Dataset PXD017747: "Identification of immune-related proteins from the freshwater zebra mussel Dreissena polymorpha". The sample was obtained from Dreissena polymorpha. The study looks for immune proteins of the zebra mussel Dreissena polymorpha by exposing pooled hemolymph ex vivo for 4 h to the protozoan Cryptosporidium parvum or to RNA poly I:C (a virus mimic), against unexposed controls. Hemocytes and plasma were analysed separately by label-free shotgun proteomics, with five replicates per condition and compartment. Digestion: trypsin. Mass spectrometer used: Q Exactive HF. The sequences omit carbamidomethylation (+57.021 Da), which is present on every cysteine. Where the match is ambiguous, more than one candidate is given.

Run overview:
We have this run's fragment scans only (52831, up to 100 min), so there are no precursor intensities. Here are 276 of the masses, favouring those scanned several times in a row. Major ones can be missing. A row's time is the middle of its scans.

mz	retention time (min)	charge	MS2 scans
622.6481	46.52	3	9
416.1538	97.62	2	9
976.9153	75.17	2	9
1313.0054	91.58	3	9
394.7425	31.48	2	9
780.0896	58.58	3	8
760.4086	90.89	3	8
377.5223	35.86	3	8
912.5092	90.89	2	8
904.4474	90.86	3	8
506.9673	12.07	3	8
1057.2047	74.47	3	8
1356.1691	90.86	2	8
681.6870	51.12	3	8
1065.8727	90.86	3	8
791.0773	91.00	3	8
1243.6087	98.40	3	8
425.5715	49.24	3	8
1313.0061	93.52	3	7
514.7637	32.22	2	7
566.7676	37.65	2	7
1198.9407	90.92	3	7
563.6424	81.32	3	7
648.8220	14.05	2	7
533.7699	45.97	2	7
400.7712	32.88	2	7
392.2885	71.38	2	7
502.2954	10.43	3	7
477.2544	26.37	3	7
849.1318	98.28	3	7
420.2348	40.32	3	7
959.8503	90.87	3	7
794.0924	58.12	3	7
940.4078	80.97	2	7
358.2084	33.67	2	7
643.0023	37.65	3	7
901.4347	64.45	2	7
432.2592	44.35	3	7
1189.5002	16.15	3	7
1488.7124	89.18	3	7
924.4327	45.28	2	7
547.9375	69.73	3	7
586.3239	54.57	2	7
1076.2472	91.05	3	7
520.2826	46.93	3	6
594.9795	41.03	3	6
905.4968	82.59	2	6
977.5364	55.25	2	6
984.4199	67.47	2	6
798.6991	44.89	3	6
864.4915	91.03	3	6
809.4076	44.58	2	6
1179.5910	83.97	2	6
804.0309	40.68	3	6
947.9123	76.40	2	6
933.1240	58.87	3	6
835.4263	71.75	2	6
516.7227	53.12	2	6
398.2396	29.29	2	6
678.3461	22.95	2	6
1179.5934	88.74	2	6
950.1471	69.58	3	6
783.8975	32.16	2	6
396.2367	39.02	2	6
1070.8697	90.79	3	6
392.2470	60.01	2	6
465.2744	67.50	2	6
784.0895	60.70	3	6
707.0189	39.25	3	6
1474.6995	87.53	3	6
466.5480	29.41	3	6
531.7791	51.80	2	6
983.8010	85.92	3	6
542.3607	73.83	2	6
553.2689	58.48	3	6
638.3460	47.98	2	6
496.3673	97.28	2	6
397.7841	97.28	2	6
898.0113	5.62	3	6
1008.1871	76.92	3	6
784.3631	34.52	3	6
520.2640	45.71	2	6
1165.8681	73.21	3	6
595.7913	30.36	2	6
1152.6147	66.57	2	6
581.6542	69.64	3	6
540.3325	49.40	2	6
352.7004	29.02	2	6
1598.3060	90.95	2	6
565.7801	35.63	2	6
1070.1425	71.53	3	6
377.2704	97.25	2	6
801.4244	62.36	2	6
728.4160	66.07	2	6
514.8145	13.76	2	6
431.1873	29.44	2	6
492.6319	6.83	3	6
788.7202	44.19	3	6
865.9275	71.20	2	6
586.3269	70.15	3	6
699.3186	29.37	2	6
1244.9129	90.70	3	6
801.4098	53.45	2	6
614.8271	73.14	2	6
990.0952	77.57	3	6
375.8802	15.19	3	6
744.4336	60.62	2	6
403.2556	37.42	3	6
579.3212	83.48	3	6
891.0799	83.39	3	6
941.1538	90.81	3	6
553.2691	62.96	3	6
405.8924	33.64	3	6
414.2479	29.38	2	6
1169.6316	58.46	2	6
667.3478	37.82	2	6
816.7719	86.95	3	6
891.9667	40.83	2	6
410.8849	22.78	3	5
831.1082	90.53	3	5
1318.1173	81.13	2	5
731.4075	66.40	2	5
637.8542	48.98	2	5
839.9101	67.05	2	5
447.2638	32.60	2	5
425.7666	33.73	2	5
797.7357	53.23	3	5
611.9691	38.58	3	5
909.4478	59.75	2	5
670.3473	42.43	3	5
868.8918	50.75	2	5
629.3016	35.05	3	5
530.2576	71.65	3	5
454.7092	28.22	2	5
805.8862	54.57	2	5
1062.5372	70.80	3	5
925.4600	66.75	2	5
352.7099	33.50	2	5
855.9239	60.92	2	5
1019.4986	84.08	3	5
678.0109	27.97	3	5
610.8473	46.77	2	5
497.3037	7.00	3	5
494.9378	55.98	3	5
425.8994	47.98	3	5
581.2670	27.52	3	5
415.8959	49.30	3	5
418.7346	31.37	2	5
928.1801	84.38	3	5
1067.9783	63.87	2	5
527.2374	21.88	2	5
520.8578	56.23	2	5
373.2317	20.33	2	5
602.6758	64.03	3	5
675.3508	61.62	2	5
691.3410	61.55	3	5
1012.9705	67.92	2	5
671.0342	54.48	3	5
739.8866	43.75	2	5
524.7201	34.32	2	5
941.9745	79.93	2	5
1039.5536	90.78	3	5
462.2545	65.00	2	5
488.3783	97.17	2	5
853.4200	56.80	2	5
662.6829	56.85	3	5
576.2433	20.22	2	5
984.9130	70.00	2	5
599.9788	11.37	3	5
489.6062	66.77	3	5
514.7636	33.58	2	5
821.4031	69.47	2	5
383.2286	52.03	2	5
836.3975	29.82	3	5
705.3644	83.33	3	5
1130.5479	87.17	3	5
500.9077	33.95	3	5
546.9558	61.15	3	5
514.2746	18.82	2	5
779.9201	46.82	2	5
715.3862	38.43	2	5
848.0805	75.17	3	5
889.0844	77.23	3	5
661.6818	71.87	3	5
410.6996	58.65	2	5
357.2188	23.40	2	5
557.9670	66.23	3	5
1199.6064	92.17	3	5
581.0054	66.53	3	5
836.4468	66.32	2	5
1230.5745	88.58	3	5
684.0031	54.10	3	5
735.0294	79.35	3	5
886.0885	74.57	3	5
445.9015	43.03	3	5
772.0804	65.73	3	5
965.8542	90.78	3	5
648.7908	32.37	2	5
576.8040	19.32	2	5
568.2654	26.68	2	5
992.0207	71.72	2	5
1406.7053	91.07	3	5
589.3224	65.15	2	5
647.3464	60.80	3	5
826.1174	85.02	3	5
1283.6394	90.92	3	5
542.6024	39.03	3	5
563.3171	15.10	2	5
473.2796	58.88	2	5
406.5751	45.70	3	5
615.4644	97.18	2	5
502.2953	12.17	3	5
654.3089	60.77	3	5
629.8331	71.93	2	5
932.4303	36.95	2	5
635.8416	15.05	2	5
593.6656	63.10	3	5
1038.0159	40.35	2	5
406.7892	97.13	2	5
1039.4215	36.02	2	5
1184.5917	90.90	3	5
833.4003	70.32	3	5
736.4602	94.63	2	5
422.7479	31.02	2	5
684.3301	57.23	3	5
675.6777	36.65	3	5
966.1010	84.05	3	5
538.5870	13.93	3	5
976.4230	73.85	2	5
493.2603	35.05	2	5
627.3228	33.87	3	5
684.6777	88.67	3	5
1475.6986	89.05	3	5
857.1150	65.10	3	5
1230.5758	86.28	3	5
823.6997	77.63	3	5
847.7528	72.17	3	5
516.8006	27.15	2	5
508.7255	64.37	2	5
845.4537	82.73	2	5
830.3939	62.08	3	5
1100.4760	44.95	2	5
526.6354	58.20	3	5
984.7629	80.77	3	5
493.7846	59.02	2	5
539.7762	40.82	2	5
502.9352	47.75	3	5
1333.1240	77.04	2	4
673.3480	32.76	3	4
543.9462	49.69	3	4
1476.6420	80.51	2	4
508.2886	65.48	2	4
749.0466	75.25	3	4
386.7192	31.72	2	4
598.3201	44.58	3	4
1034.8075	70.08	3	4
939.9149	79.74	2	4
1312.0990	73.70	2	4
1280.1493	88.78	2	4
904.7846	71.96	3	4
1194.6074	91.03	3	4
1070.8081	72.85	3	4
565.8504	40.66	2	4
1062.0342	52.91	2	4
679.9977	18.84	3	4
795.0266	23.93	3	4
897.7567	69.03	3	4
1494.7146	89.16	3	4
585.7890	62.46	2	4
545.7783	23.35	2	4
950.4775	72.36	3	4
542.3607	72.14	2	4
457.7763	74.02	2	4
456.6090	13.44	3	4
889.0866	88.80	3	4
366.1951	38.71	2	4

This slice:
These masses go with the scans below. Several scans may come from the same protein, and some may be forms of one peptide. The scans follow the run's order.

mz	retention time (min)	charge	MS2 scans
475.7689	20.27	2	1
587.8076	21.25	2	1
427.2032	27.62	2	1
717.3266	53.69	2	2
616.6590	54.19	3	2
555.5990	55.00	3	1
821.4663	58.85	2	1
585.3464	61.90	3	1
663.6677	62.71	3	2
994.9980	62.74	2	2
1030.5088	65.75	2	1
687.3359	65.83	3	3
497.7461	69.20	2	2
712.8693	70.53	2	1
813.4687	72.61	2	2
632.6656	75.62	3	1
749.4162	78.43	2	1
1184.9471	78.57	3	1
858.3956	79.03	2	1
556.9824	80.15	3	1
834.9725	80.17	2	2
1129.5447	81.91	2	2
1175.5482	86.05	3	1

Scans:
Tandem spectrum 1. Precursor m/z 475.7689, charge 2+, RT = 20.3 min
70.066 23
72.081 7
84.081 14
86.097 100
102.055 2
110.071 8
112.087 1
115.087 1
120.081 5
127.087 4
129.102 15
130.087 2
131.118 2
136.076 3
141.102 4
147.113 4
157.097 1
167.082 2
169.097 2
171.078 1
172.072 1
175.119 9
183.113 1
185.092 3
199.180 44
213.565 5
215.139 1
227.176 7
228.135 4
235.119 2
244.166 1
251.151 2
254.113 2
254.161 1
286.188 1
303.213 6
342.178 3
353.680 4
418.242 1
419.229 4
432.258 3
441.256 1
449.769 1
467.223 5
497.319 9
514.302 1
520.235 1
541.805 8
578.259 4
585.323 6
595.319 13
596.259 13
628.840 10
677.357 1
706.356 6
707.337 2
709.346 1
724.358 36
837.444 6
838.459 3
Best hit: LIEYERK, probability 99%
Interpreted peaks: 84.081 is immonium K-17 | 86.097 is immonium L/I | 102.055 is immonium E | 112.087 is immonium R-17 | 129.102 is y1-18 | 130.087 is y1-17 | 136.076 is immonium Y | 147.113 is y1 | 199.180 is a2 | 227.176 is b2 | 286.188 is y2-17 | 303.213 is y2 | 353.680 is y5-18(2+) | 419.229 is y6(2+) | 432.258 is y3 | 578.259 is internal EYER | 595.319 is y4 | 706.356 is y5-18 | 707.337 is y5-17 | 724.358 is y5 | 837.444 is y6

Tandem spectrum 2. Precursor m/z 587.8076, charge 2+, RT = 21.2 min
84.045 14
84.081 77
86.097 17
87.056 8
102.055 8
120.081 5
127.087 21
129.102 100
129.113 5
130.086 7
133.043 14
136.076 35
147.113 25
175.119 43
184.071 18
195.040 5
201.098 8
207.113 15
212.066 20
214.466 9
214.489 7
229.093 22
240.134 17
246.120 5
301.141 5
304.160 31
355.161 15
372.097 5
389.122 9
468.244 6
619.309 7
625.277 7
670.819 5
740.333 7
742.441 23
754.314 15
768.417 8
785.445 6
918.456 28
Best hit: KQAEVSLDER, probability 85%; anything else, probability 15%
Interpreted peaks: 84.045 is immonium E-18 | 84.081 is immonium K-17 | 86.097 is immonium L/I | 102.055 is immonium E | 129.113 is immonium R | 175.119 is y1 | 240.134 is b2-17 | 304.160 is y2 | 619.309 is y5 | 918.456 is y8

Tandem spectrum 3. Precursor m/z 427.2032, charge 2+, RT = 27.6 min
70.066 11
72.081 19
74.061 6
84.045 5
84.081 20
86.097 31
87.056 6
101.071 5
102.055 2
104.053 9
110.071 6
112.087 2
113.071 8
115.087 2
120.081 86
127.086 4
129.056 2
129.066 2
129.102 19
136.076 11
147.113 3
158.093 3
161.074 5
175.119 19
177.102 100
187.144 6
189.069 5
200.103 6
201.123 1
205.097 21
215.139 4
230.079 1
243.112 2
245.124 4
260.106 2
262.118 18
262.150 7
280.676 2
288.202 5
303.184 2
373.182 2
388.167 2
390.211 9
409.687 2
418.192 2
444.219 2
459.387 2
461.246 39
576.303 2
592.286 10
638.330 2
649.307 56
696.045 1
Best hit: GFGMAQSR, probability 99%
Interpreted peaks: 84.045 is immonium Q-17 | 101.071 is immonium Q | 104.053 is immonium M | 112.087 is immonium R-17 | 120.081 is immonium F | 158.093 is y1-17 | 161.074 is internal GM-28 | 175.119 is y1 | 177.102 is a2 | 189.069 is internal GM | 200.103 is internal AQ | 205.097 is b2 | 245.124 is y2-17 | 260.106 is internal GMA | 262.118 is b3 | 262.150 is y2 | 373.182 is y3-17 | 388.167 is internal GMAQ | 390.211 is y3 | 444.219 is y4-17 | 461.246 is y4 | 592.286 is y5 | 649.307 is y6

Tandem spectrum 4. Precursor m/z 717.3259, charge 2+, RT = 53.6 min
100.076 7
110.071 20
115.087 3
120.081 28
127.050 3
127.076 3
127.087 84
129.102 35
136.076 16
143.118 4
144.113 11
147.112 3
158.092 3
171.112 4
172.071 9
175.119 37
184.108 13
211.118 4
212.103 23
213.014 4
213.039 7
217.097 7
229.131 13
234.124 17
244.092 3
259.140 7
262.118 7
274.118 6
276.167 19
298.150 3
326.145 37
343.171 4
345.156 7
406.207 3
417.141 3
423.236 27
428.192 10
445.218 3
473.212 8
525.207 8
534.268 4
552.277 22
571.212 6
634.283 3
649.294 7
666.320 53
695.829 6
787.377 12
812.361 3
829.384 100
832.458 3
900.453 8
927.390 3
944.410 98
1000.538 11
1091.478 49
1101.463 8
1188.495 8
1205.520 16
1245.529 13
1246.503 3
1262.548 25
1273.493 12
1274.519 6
Best hit: unknown

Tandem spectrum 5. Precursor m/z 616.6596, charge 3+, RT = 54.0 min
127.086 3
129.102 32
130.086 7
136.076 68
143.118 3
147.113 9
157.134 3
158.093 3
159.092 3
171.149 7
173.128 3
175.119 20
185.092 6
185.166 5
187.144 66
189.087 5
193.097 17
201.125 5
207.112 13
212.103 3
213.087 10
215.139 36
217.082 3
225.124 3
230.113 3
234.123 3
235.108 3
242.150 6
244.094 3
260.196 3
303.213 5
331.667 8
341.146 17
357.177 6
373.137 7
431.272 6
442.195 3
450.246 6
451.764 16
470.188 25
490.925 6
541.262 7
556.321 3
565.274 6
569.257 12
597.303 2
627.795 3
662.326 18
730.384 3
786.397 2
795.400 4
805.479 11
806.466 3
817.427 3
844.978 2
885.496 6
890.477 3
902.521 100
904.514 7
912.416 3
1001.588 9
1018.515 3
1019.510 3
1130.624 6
Best hit: TLYPDQEVPGGFIQKR, probability 99%
Interpreted peaks: 136.076 is immonium Y | 158.093 is y1-17 | 175.119 is y1 | 185.092 is internal PD-28 | 187.144 is a2 | 212.103 is internal PGG | 213.087 is internal PD | 215.139 is b2 | 242.150 is internal IQ | 244.094 is internal DQ | 303.213 is y2 | 341.146 is internal PDQ | 357.177 is internal QEV | 373.137 is internal DQE | 431.272 is y3 | 451.764 is y8(2+) | 470.188 is internal PDQE | 490.925 is y13(3+) | 569.257 is internal PDQEV | 805.479 is y7 | 817.427 is y14(2+) | 885.496 is y8-17 | 902.521 is y8 | 1001.588 is y9 | 1130.624 is y10

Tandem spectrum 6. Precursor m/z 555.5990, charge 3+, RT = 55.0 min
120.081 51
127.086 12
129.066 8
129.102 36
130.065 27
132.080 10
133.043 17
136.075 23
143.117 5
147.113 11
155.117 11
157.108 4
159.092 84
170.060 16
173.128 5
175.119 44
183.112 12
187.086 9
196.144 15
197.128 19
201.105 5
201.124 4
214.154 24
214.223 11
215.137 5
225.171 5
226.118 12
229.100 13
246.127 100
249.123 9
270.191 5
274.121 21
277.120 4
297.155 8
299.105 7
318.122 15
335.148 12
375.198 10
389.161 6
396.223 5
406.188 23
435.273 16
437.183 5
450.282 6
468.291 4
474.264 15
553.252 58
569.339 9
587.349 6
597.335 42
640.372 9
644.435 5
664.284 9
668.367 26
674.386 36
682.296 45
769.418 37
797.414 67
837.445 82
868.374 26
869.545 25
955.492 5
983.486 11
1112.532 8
Best hit: RLPTEAEWEFACR, probability 99%
Interpreted peaks: 120.081 is immonium F | 127.086 is b2-17(2+) | 133.043 is immonium C(cam) | 157.108 is y1-18 | 159.092 is immonium W | 175.119 is y1 | 249.123 is internal EF-28 | 270.191 is b2 | 277.120 is internal EF | 318.122 is y2-17 | 335.148 is y2 | 389.161 is y3-17 | 406.188 is y3 | 450.282 is b4-18 | 468.291 is b4 | 553.252 is y4 | 569.339 is a5 | 597.335 is b5 | 640.372 is a6 | 664.284 is y5-18 | 668.367 is b6 | 682.296 is y5 | 769.418 is a7 | 797.414 is b7 | 868.374 is y6 | 955.492 is a8 | 983.486 is b8 | 1112.532 is b9

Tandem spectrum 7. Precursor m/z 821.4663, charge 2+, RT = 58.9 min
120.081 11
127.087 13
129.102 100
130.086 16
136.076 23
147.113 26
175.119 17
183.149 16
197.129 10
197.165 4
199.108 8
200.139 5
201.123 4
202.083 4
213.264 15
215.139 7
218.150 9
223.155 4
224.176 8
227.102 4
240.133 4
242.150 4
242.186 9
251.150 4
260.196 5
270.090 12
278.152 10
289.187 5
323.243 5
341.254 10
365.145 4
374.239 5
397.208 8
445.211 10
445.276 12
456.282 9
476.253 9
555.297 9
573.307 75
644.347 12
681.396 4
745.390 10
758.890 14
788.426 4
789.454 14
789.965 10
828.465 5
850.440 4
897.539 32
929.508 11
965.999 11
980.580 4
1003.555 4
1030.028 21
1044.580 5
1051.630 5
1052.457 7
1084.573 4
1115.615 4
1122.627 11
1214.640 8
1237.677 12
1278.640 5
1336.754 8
Best hit: KLVDAAM(ox)PELLANIK, probability 99%
Interpreted peaks: 129.102 is y1-18 | 130.086 is y1-17 | 147.113 is y1 | 224.176 is b2-18 | 242.186 is b2 | 260.196 is y2 | 323.243 is b3-18 | 341.254 is b3 | 374.239 is y3 | 445.276 is y4 | 456.282 is b4 | 681.396 is b7-64 | 745.390 is b7 | 897.539 is y8 | 980.580 is y9-64 | 1044.580 is y9 | 1084.573 is b10 | 1115.615 is y10 | 1237.677 is y12-64 | 1336.754 is y13-64

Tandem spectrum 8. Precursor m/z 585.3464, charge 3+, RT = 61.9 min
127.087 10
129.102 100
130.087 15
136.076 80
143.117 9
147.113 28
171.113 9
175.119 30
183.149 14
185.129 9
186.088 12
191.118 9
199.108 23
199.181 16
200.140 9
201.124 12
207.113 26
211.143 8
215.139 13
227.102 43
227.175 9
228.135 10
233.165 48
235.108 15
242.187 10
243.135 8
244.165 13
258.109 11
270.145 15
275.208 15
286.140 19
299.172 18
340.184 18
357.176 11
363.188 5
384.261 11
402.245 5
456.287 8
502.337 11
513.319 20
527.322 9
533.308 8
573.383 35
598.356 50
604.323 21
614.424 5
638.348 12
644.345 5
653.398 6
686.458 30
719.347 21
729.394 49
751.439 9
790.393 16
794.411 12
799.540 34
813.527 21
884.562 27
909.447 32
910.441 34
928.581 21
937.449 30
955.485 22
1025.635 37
Relative to scan 7, the neutral mass is about 112.10 Da heavier. The peaks in common include scan 7's b2, b4 and y1.
Best hit: KLVDAAMPELLANIKK, probability 99%
Interpreted peaks: 129.102 is y1-18 | 130.087 is y1-17 | 147.113 is y1 | 242.187 is b2 | 258.109 is internal DAA | 275.208 is y2 | 286.140 is internal VDA | 299.172 is internal LAN | 340.184 is internal PEL | 357.176 is internal VDAA | 456.287 is b4 | 502.337 is y4 | 513.319 is y9(2+) | 527.322 is b5 | 598.356 is b6 | 638.348 is internal PELLAN | 686.458 is y6 | 729.394 is b7 | 799.540 is y7 | 928.581 is y8 | 955.485 is b9 | 1025.635 is y9

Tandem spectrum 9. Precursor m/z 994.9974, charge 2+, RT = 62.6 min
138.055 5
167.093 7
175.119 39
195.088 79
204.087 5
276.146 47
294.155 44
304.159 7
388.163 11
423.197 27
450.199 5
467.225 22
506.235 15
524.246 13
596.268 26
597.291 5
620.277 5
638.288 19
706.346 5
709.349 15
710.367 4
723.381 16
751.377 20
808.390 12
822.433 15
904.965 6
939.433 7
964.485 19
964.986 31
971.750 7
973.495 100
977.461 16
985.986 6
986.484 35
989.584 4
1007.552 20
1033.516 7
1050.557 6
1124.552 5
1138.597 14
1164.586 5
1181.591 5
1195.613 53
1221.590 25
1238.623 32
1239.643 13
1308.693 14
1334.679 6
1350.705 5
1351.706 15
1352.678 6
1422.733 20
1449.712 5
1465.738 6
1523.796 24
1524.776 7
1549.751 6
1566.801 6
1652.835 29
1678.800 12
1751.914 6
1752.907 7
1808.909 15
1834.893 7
Best hit: HGVETNLGMGK(carb)LIEYER, probability 85%; anything else, probability 15%
Interpreted peaks: 167.093 is a2 | 175.119 is y1 | 195.088 is b2 | 276.146 is b3-18 | 294.155 is b3 | 304.159 is y2 | 423.197 is b4 | 450.199 is y3-17 | 467.225 is y3 | 506.235 is b5-18 | 524.246 is b5 | 596.268 is y4 | 620.277 is b6-18 | 638.288 is b6 | 709.349 is y5 | 723.381 is a7 | 751.377 is b7 | 808.390 is b8 | 822.433 is y6 | 939.433 is b9 | 985.986 is precursor-18(2+) | 986.484 is precursor-17(2+) | 1033.516 is y8-17 | 1050.557 is y8 | 1164.586 is y9-17 | 1181.591 is y9 | 1221.590 is y10-17 | 1238.623 is y10 | 1334.679 is y11-17 | 1351.706 is y11 | 1465.738 is y12 | 1549.751 is y13-17 | 1566.801 is y13 | 1678.800 is y14-17 | 1834.893 is y16-17

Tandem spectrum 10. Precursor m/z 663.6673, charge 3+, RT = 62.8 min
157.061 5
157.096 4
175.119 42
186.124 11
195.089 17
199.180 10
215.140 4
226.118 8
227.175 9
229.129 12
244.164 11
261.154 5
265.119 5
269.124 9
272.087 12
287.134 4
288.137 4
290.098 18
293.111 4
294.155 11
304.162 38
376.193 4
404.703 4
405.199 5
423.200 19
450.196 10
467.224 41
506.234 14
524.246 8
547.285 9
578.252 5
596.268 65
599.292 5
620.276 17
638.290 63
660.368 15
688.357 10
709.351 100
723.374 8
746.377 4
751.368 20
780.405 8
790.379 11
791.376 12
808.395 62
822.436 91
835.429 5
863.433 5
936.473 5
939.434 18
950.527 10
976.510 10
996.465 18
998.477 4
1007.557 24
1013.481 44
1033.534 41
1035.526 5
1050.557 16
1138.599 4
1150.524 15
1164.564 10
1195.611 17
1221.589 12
Same neutral mass as scan 9, in a different charge state and at about the same time. Shared peaks include scan 9's b9, y1, y2, y3, y4, y5, y6 and y8.
Best hit: HGVETNLGMGK(carb)LIEYER, probability 90%
Interpreted peaks: 157.096 is internal GV | 175.119 is y1 | 195.089 is b2 | 199.180 is internal LI-28 | 227.175 is internal LI | 229.129 is internal GK(carb) | 265.119 is internal EY-28 | 287.134 is y2-17 | 293.111 is internal EY | 294.155 is b3 | 304.162 is y2 | 376.193 is b7(2+) | 404.703 is b8(2+) | 423.200 is b4 | 450.196 is y3-17 | 467.224 is y3 | 506.234 is b5-18 | 524.246 is b5 | 578.252 is y4-18 | 596.268 is y4 | 620.276 is b6-18 | 638.290 is b6 | 688.357 is b13-18(2+) | 709.351 is y5 | 723.374 is a7 | 751.368 is b7 | 780.405 is a8 | 790.379 is b8-18 | 791.376 is b8-17 | 808.395 is b8 | 822.436 is y6 | 939.434 is b9 | 976.510 is y7-17 | 996.465 is b10 | 1033.534 is y8-17 | 1050.557 is y8 | 1150.524 is b11-17 | 1164.564 is y9-17 | 1221.589 is y10-17

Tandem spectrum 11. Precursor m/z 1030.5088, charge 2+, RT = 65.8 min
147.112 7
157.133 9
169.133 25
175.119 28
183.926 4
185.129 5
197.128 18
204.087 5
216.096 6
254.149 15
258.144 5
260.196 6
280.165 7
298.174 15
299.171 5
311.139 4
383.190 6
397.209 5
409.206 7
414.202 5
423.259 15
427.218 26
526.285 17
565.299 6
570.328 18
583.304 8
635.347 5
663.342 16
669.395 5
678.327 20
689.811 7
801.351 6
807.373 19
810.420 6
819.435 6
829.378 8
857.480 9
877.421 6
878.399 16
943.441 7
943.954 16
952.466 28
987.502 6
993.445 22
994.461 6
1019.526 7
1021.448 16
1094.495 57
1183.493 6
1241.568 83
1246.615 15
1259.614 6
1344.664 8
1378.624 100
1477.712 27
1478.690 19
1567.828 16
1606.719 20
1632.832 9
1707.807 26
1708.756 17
Best hit: GVPVTEVHFTWENQNFR, probability 90%
Interpreted peaks: 169.133 is internal VP-28 | 175.119 is y1 | 197.128 is internal VP | 254.149 is b3 | 280.165 is internal PVT-18 | 298.174 is internal PVT | 427.218 is internal PVTE | 526.285 is internal PVTEV | 565.299 is b6-18 | 583.304 is b6 | 663.342 is internal PVTEVH | 678.327 is y5 | 689.811 is y10(2+) | 807.373 is y6 | 819.435 is b8 | 943.441 is b16(2+) | 943.954 is y15-17(2+) | 952.466 is y15(2+) | 993.445 is y7 | 1094.495 is y8 | 1241.568 is y9 | 1378.624 is y10 | 1477.712 is y11 | 1478.690 is b13-18 | 1606.719 is y12 | 1707.807 is y13

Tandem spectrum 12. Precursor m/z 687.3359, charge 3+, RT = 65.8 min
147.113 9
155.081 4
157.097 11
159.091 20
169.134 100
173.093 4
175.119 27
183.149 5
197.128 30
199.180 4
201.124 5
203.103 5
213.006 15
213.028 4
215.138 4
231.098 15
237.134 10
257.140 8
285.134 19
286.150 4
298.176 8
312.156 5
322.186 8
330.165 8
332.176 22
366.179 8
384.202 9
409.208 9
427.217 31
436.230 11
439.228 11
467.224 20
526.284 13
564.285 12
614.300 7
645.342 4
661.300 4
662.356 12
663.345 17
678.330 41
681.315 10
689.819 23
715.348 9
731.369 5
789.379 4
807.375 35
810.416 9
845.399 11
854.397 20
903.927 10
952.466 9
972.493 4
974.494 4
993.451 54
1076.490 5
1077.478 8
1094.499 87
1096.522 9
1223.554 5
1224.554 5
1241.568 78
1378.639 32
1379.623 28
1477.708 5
Same neutral mass as scan 11, in a different charge state and at about the same time. Recurring here: that scan's y6, y7, y8, y9, y10, y10(2+), y11 and y15(2+).
Best hit: GVPVTEVHFTWENQNFR, probability 99%
Interpreted peaks: 157.097 is b2 | 159.091 is immonium W | 169.134 is internal VP-28 | 175.119 is y1 | 197.128 is internal VP | 201.124 is internal VT | 203.103 is internal TE-28 | 231.098 is internal TE | 237.134 is internal VH | 257.140 is internal HF-28 | 285.134 is internal HF | 298.176 is internal PVT | 312.156 is internal VTE-18 | 322.186 is y2 | 330.165 is internal VTE | 366.179 is internal EVH | 384.202 is internal VHF | 427.217 is internal PVTE | 436.230 is y3 | 467.224 is internal TEVH | 526.284 is internal PVTEV | 564.285 is y4 | 661.300 is y5-17 | 663.345 is internal PVTEVH | 678.330 is y5 | 689.819 is y10(2+) | 807.375 is y6 | 845.399 is y13-18(2+) | 854.397 is y13(2+) | 903.927 is y14(2+) | 952.466 is y15(2+) | 993.451 is y7 | 1076.490 is y8-18 | 1077.478 is y8-17 | 1094.499 is y8 | 1223.554 is y9-18 | 1224.554 is y9-17 | 1241.568 is y9 | 1378.639 is y10 | 1477.708 is y11

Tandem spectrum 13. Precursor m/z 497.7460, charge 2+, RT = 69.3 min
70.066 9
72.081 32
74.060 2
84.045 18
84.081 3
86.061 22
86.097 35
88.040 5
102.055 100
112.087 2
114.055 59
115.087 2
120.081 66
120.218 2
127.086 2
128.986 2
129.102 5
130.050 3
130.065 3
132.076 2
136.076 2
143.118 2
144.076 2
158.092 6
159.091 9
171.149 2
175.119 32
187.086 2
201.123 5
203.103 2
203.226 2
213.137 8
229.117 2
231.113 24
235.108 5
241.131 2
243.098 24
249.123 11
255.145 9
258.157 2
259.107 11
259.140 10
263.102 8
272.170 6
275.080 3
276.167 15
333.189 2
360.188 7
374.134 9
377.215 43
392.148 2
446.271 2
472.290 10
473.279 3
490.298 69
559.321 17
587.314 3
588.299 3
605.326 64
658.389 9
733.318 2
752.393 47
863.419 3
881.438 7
Best hit: (ac)-AEFDLTTR, probability 99%
Interpreted peaks: 74.060 is immonium T | 84.045 is immonium E-18 | 86.061 is a1 | 86.097 is immonium L/I | 88.040 is immonium D | 102.055 is immonium E | 112.087 is immonium R-17 | 114.055 is b1 | 120.081 is immonium F | 158.092 is y1-17 | 175.119 is y1 | 201.123 is internal DL-28 | 203.103 is internal TT | 229.117 is internal DL | 235.108 is internal FD-28 | 243.098 is b2 | 258.157 is y2-18 | 259.140 is y2-17 | 263.102 is internal FD | 276.167 is y2 | 360.188 is y3-17 | 374.134 is internal EFD-18 | 377.215 is y3 | 392.148 is internal EFD | 472.290 is y4-18 | 490.298 is y4 | 587.314 is y5-18 | 588.299 is y5-17 | 605.326 is y5 | 752.393 is y6 | 863.419 is y7-18 | 881.438 is y7

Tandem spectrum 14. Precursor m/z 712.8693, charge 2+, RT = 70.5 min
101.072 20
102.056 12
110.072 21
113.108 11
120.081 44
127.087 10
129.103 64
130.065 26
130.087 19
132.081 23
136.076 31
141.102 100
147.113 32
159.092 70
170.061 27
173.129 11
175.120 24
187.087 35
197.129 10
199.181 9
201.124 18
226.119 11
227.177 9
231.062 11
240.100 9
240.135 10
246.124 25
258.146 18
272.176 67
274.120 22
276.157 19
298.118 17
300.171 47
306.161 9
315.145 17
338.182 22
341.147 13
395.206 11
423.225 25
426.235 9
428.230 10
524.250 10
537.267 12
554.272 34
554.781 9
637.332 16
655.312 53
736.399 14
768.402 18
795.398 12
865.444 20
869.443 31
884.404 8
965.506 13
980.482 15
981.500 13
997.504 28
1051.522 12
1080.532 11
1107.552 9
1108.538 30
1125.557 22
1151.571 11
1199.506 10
Best hit: IWQQTITMFEK, probability 99%
Interpreted peaks: 101.072 is immonium Q | 102.056 is immonium E | 120.081 is immonium F | 129.103 is y1-18 | 130.087 is y1-17 | 147.113 is y1 | 159.092 is immonium W | 258.146 is y2-18 | 272.176 is a2 | 276.157 is y2 | 300.171 is b2 | 315.145 is internal WQ | 423.225 is y3 | 428.230 is b3 | 655.312 is y5 | 768.402 is y6 | 869.443 is y7 | 980.482 is y8-17 | 997.504 is y8 | 1107.552 is y9-18 | 1108.538 is y9-17 | 1125.557 is y9
Probable second peptide in the scan: SWADGLTLQDYR, charge 2, m/z 712.84; its peaks: 175.120 is y1 | 274.120 is b2 | 338.182 is y2 | 795.398 is y6 | 965.506 is y8 | 1080.532 is y9 | 1151.571 is y10

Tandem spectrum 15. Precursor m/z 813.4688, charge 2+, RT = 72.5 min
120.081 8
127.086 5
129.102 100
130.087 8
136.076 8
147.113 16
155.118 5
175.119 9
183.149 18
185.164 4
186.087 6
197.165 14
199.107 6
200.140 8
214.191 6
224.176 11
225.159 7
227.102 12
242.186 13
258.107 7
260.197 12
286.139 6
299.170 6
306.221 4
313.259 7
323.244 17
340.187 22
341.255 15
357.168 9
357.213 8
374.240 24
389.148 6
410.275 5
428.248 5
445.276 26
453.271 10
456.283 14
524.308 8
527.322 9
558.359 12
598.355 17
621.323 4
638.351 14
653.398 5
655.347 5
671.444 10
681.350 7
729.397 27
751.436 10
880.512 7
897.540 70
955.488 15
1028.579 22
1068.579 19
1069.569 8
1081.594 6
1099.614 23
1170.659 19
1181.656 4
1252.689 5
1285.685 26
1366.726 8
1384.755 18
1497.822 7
Compared with scan 7, the neutral mass is about 16.00 Da lighter. Recurring here: scan 7's b2, b3, b4, y1, y2, y3, y4 and y8. Shifted by that mass: that scan's b7 to 729.397, b10 to 1068.579, y9 to 1028.579, y10 to 1099.614.
Best hit: KLVDAAMPELLANIK, probability 99%
Interpreted peaks: 129.102 is y1-18 | 130.087 is y1-17 | 147.113 is y1 | 186.087 is internal AN | 199.107 is internal PE-28 | 214.191 is a2 | 224.176 is b2-18 | 225.159 is b2-17 | 227.102 is internal PE | 242.186 is b2 | 258.107 is internal DAA | 260.197 is y2 | 286.139 is internal VDA | 299.170 is internal LAN | 313.259 is a3 | 323.244 is b3-18 | 340.187 is internal PEL | 341.255 is b3 | 357.213 is y3-17 | 374.240 is y3 | 389.148 is internal DAAM | 428.248 is y4-17 | 445.276 is y4 | 453.271 is internal PELL | 456.283 is b4 | 524.308 is internal PELLA | 527.322 is b5 | 558.359 is y5 | 598.355 is b6 | 638.351 is internal PELLAN | 671.444 is y6 | 729.397 is b7 | 880.512 is y8-17 | 897.540 is y8 | 955.488 is b9 | 1028.579 is y9 | 1068.579 is b10 | 1081.594 is y10-18 | 1099.614 is y10 | 1170.659 is y11 | 1181.656 is b11 | 1252.689 is b12 | 1285.685 is y12 | 1366.726 is b13 | 1384.755 is y13 | 1497.822 is y14

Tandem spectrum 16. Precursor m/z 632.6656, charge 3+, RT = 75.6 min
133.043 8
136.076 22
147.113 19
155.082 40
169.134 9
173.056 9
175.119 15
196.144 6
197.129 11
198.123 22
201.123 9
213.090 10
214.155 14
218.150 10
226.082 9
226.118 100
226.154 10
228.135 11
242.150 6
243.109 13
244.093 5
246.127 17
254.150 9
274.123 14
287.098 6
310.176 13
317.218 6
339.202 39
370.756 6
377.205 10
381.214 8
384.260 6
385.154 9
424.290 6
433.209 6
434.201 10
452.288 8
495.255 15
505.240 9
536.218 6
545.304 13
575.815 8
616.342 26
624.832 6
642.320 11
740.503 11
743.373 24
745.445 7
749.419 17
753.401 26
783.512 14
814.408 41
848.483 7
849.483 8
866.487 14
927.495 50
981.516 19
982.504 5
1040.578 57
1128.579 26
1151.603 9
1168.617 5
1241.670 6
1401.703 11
Best hit: GPVQICIFDIHALQER, probability 99%
Interpreted peaks: 133.043 is immonium C(cam) | 155.082 is b2 | 175.119 is y1 | 226.154 is a3 | 254.150 is b3 | 377.205 is y6(2+) | 536.218 is internal CIFD | 545.304 is y4 | 616.342 is y5 | 753.401 is y6 | 848.483 is y7-18 | 849.483 is y7-18+i | 866.487 is y7 | 981.516 is y8 | 1128.579 is y9 | 1241.670 is y10 | 1401.703 is y11

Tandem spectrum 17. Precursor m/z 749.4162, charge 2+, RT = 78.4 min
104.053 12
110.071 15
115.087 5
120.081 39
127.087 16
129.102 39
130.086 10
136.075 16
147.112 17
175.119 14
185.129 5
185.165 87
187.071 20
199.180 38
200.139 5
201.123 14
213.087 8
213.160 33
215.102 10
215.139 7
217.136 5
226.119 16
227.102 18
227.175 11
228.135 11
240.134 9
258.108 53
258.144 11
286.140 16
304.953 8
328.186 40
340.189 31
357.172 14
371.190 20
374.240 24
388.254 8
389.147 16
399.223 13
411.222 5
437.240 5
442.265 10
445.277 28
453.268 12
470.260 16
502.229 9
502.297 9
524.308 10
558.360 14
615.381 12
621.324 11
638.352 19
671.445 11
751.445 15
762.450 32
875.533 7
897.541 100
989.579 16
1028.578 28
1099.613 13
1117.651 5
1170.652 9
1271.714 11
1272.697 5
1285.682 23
Relative to scan 15, the neutral mass is about 128.11 Da lighter. The peaks in common include that scan's y4, y5, y6, y8, y9, y10, y11 and y12. Moved by the same mass: scan 15's b4 to 328.186 (b3 here), b5 to 399.223 (b4 here), b6 to 470.260 (b5 here).
Best hit: LVDAAMPELLANIK, probability 90%
Interpreted peaks: 104.053 is immonium M | 129.102 is y1-18 | 130.086 is y1-17 | 147.112 is y1 | 185.129 is internal LA | 185.165 is a2 | 187.071 is internal DA | 199.180 is internal LL-28 | 200.139 is internal NI-28 | 213.160 is b2 | 215.102 is internal VD | 227.102 is internal PE | 227.175 is internal LL | 228.135 is internal NI | 258.108 is internal DAA | 286.140 is internal VDA | 328.186 is b3 | 340.189 is internal PEL | 374.240 is y3 | 389.147 is internal DAAM | 399.223 is b4 | 442.265 is a5 | 445.277 is y4 | 453.268 is internal PELL | 470.260 is b5 | 524.308 is internal PELLA | 558.360 is y5 | 638.352 is internal PELLAN | 671.445 is y6 | 897.541 is y8 | 1028.578 is y9 | 1099.613 is y10 | 1170.652 is y11 | 1285.682 is y12

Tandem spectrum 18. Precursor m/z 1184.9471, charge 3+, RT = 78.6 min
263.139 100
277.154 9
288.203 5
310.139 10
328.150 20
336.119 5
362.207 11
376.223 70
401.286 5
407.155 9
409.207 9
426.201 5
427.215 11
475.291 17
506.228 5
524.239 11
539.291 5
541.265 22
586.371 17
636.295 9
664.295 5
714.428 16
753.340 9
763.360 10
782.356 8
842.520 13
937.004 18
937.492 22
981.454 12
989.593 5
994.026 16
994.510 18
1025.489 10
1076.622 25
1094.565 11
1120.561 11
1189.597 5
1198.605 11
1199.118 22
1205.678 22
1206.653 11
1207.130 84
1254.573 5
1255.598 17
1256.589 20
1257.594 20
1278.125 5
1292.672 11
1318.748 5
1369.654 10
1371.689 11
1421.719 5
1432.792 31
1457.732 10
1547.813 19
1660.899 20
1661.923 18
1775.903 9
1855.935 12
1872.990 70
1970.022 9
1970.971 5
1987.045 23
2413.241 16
Best hit: VYIVYGDASGIPETVNPDLDNLESFKQGQILR via the M+2 peak, probability 95%; VYIVYGDASGIPETVN(deam)PDLDNLESFKQGQILR via the M+1 peak, probability 5%
Interpreted peaks, taking the likeliest candidate: 263.139 is b2 | 277.154 is internal YI | 288.203 is y2 | 310.139 is internal PET-18 | 328.150 is internal PET | 336.119 is internal YGD | 376.223 is b3 | 401.286 is y3 | 407.155 is internal YGDA | 426.201 is internal VNPD | 475.291 is b4 | 539.291 is internal YIVY | 541.265 is internal PETVN | 586.371 is y5 | 714.428 is y6 | 842.520 is y7 | 937.004 is y16(2+) | 989.593 is y8 | 994.026 is y17(2+) | 1025.489 is b10 | 1076.622 is y9 | 1120.561 is b11-18 | 1198.605 is y21-17(2+) | 1205.678 is y10 | 1207.130 is y21(2+) | 1318.748 is y11 | 1432.792 is y12 | 1547.813 is y13 | 1660.899 is y14 | 1775.903 is b17 | 1855.935 is y16-17 | 1872.990 is y16 | 1970.022 is y17-17 | 1987.045 is y17 | 2413.241 is y21

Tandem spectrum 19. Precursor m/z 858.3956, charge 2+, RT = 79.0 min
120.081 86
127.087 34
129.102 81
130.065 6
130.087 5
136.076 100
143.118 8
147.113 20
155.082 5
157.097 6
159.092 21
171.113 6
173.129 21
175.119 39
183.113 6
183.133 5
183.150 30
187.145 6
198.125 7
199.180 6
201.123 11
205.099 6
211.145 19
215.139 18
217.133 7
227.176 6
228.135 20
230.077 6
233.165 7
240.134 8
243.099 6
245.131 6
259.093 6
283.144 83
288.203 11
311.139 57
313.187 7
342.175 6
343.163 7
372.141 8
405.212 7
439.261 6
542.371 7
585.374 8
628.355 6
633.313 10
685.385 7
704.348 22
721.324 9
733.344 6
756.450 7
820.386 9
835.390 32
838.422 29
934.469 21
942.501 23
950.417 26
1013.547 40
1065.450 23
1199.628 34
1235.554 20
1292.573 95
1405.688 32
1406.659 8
Best hit: YFIGGLDDMAGWTNR, probability 99%
Interpreted peaks: 120.081 is immonium F | 136.076 is immonium Y | 143.118 is internal IG-28 | 159.092 is immonium W | 171.113 is internal IG | 175.119 is y1 | 228.135 is internal IGG | 283.144 is a2 | 311.139 is b2 | 343.163 is internal GGLD | 633.313 is y5 | 704.348 is y6 | 835.390 is y7 | 950.417 is y8 | 1065.450 is y9 | 1235.554 is y11 | 1292.573 is y12

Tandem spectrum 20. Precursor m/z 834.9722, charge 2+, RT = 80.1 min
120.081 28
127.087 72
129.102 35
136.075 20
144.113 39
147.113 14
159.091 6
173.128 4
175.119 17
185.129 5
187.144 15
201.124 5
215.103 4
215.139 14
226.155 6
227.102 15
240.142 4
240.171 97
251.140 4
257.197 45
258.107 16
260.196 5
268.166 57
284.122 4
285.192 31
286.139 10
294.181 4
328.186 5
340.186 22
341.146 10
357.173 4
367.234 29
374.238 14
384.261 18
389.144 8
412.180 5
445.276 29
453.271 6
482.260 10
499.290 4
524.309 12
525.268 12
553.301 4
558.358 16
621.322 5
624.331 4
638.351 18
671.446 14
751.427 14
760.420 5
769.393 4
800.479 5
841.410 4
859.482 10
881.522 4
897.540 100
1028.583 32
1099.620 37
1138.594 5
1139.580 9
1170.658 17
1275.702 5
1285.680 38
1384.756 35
Against scan 15, this peptide measures about 43.01 Da heavier. Recurring here: that scan's y5, y6, y8, y9, y10, y11, y12 and y13. Moved by the same mass: that scan's b2 to 285.192, b3 to 384.261, b4 to 499.290.
Best hit: K(carb)LVDAAMPELLANIK, probability 90%
Interpreted peaks: 129.102 is y1-18 | 144.113 is a1 | 147.113 is y1 | 185.129 is internal LA | 215.103 is internal VD | 227.102 is internal PE | 257.197 is a2 | 258.107 is internal DAA | 260.196 is y2 | 268.166 is b2-17 | 285.192 is b2 | 286.139 is internal VDA | 328.186 is internal LVD | 340.186 is internal PEL | 367.234 is b3-17 | 374.238 is y3 | 384.261 is b3 | 445.276 is y4 | 453.271 is internal PELL | 482.260 is b4-17 | 499.290 is b4 | 524.309 is internal PELLA | 553.301 is b5-17 | 558.358 is y5 | 624.331 is b6-17 | 638.351 is internal PELLAN | 671.446 is y6 | 800.479 is y7 | 897.540 is y8 | 1028.583 is y9 | 1099.620 is y10 | 1170.658 is y11 | 1285.680 is y12 | 1384.756 is y13

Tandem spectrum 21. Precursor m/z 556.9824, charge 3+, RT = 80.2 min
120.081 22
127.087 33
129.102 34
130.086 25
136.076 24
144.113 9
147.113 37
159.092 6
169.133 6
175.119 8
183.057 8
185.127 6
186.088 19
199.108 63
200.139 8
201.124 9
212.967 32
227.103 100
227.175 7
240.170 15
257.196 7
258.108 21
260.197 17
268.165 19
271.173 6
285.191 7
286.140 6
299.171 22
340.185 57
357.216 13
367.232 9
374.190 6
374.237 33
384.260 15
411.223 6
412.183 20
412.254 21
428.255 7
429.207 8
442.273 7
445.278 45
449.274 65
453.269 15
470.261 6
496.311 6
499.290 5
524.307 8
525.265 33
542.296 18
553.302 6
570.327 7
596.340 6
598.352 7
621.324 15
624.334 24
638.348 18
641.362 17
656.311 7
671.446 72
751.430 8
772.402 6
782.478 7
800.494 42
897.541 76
Same neutral mass as scan 20, in a different charge state and at about the same time. The peaks in common include scan 20's b4, y1, y2, y3, y4, y6, y7 and y8.
Best hit: K(carb)LVDAAMPELLANIK, probability 70%; (carb)-KLVDAAMPELLANIK, probability 15%
Interpreted peaks, taking the likeliest candidate: 129.102 is y1-18 | 130.086 is y1-17 | 144.113 is a1 | 147.113 is y1 | 185.127 is internal LA | 186.088 is internal AN | 199.108 is internal PE-28 | 227.103 is internal PE | 227.175 is internal LL | 257.196 is a2 | 258.108 is internal DAA | 260.197 is y2 | 268.165 is b2-17 | 271.173 is y5-17(2+) | 285.191 is b2 | 286.140 is internal VDA | 299.171 is internal LAN | 340.185 is internal PEL | 357.216 is y3-17 | 367.232 is b3-17 | 374.237 is y3 | 384.260 is b3 | 412.254 is internal LLAN | 428.255 is y4-17 | 445.278 is y4 | 449.274 is y8(2+) | 453.269 is internal PELL | 499.290 is b4 | 524.307 is internal PELLA | 553.302 is b5-17 | 570.327 is b5 | 624.334 is b6-17 | 638.348 is internal PELLAN | 641.362 is b6 | 671.446 is y6 | 772.402 is b7 | 782.478 is y7-18 | 800.494 is y7 | 897.541 is y8

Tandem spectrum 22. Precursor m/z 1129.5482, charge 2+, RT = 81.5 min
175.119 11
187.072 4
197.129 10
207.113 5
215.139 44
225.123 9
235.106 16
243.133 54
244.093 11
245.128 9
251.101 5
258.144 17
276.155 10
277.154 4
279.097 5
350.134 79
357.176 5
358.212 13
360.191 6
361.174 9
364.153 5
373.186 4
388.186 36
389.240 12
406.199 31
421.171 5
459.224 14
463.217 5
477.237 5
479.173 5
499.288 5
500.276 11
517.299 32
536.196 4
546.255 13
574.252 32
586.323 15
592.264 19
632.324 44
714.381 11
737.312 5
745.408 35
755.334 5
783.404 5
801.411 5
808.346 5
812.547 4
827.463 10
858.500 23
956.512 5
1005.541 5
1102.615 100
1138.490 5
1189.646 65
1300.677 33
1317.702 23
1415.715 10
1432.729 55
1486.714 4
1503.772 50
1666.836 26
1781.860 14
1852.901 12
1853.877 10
Best hit: ELYADYADQSPFLLDQLEK, probability 99%
Interpreted peaks: 187.072 is internal AD | 207.113 is internal YA-28 | 215.139 is a2 | 225.123 is b2-18 | 235.106 is internal YA | 243.133 is b2 | 244.093 is internal DQ | 245.128 is internal PF | 251.101 is internal DY-28 | 258.144 is y2-18 | 276.155 is y2 | 277.154 is internal LY | 279.097 is internal DY | 350.134 is internal YAD | 357.176 is internal LDQ | 358.212 is internal PFL | 388.186 is b3-18 | 389.240 is y3 | 406.199 is b3 | 421.171 is internal ADYA | 459.224 is b4-18 | 463.217 is internal LYAD | 477.237 is b4 | 499.288 is y4-18 | 500.276 is y4-17 | 517.299 is y4 | 574.252 is b5-18 | 586.323 is y10-18(2+) | 592.264 is b5 | 632.324 is y5 | 714.381 is internal PFLLDQ | 737.312 is b6-18 | 745.408 is y6 | 755.334 is b6 | 808.346 is b7-18 | 858.500 is y7 | 1102.615 is y9 | 1189.646 is y10 | 1300.677 is y11-17 | 1317.702 is y11 | 1415.715 is y12-17 | 1432.729 is y12 | 1503.772 is y13 | 1666.836 is y14 | 1781.860 is y15 | 1852.901 is y16

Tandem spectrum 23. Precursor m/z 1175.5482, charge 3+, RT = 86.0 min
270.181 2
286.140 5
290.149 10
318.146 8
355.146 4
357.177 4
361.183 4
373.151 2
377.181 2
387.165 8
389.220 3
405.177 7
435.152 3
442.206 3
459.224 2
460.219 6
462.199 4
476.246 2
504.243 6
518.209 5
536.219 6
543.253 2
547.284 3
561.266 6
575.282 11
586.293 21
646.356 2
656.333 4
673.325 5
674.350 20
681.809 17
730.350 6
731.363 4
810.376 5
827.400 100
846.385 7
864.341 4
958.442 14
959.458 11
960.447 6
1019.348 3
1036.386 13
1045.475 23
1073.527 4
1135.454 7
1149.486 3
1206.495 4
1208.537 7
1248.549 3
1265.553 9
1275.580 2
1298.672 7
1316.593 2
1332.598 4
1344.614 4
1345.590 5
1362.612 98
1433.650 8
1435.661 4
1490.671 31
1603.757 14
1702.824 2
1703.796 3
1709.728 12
Best hit: LGDAFAVGDLNSDGFDDLVIGAPGYSMPGSPQEGR, probability 99%
Interpreted peaks: 270.181 is internal VIG | 286.140 is b3 | 290.149 is internal AFA | 318.146 is internal PGY | 357.177 is b4 | 361.183 is y3 | 389.220 is internal AFAV | 405.177 is internal DAFA | 435.152 is internal DGFD | 504.243 is b5 | 536.219 is internal PGYSM | 547.284 is a6 | 575.282 is b6 | 586.293 is y5 | 646.356 is a7 | 673.325 is y6 | 674.350 is b7 | 681.809 is y13(2+) | 730.350 is y7 | 810.376 is y8-17 | 827.400 is y8 | 958.442 is y9 | 1045.475 is y10 | 1073.527 is b11 | 1208.537 is y11 | 1265.553 is y12 | 1275.580 is b13 | 1332.598 is b14 | 1345.590 is y13-17 | 1362.612 is y13 | 1433.650 is y14 | 1490.671 is y15 | 1603.757 is y16 | 1702.824 is y17 | 1709.728 is b17

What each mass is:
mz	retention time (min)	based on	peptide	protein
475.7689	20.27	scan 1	LIEYERK	Malate dehydrogenase (A0A9D4S426)
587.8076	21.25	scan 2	KQAEVSLDER	Sulfatase-modifying factor enzyme-like domain-containing protein (A0A9D4JQ40)
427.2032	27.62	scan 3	GFGMAQSR	Phosphatidylinositol-glycan-specific phospholipase D (A0A9D4E841)
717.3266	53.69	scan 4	no label	-
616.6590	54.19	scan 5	TLYPDQEVPGGFIQKR	Eukaryotic translation initiation factor 3 subunit E (A0A9D4EAE0)
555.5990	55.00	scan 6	RLPTEAEWEFACR	Sulfatase-modifying factor enzyme-like domain-containing protein (A0A9D4JQ40)
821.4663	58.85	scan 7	KLVDAAM(ox)PELLANIK	Malate dehydrogenase (A0A9D4S426)
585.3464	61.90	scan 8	KLVDAAMPELLANIKK	Malate dehydrogenase (A0A9D4S426)
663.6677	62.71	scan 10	HGVETNLGMGK(carb)LIEYER	Malate dehydrogenase (A0A9D4S426)
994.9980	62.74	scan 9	HGVETNLGMGK(carb)LIEYER	Malate dehydrogenase (A0A9D4S426)
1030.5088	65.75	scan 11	GVPVTEVHFTWENQNFR	Uncharacterized protein (A0A9D4R9R3)
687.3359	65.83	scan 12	GVPVTEVHFTWENQNFR	Uncharacterized protein (A0A9D4R9R3)
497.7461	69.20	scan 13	(ac)-AEFDLTTR	Eukaryotic translation initiation factor 3 subunit E (A0A9D4EAE0)
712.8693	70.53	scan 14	IWQQTITMFEK	Phosphatidylinositol-glycan-specific phospholipase D (A0A9D4E841)
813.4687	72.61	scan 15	KLVDAAMPELLANIK	Malate dehydrogenase (A0A9D4S426)
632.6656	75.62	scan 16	GPVQICIFDIHALQER	Phosphoribosyltransferase domain-containing protein (A0A9D4EM07)
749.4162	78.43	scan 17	LVDAAMPELLANIK	Malate dehydrogenase (A0A9D4S426)
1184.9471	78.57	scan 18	VYIVYGDASGIPETVNPDLDNLESFKQGQILR via the M+2 peak	Phosphatidylinositol-glycan-specific phospholipase D (A0A9D4E841)
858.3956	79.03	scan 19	YFIGGLDDMAGWTNR	Phosphatidylinositol-glycan-specific phospholipase D (A0A9D4E841)
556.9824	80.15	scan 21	K(carb)LVDAAMPELLANIK (site uncertain)	Malate dehydrogenase (A0A9D4S426)
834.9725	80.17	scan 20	K(carb)LVDAAMPELLANIK	Malate dehydrogenase (A0A9D4S426)
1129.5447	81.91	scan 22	ELYADYADQSPFLLDQLEK	Phosphatidylinositol-glycan-specific phospholipase D (A0A9D4E841)
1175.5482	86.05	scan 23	LGDAFAVGDLNSDGFDDLVIGAPGYSMPGSPQEGR	Phosphatidylinositol-glycan-specific phospholipase D (A0A9D4E841)

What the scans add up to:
- Scans 1, 7, 8, 9, 10, 15, 17, 20 and 21: 5 peptides of Malate dehydrogenase (DPMN_015917, A0A9D4S426). These scans cover residues 297-329 of its 337 residues.
- Scans 2 and 6: 2 peptides of Sulfatase-modifying factor enzyme-like domain-containing protein (DPMN_121996, A0A9D4JQ40). These scans cover residues 61-70 and 225-237 of its 379 residues.
- Scans 3, 14, 18, 19, 22 and 23: 6 peptides of Phosphatidylinositol-glycan-specific phospholipase D (DPMN_177083, A0A9D4E841). These scans cover residues 246-290 and 409-483 of its 550 residues.
- Scans 5 and 13: 2 peptides of Eukaryotic translation initiation factor 3 subunit E (DPMN_177098, A0A9D4EAE0). These scans cover residues 2-9 and 60-75 of its 439 residues.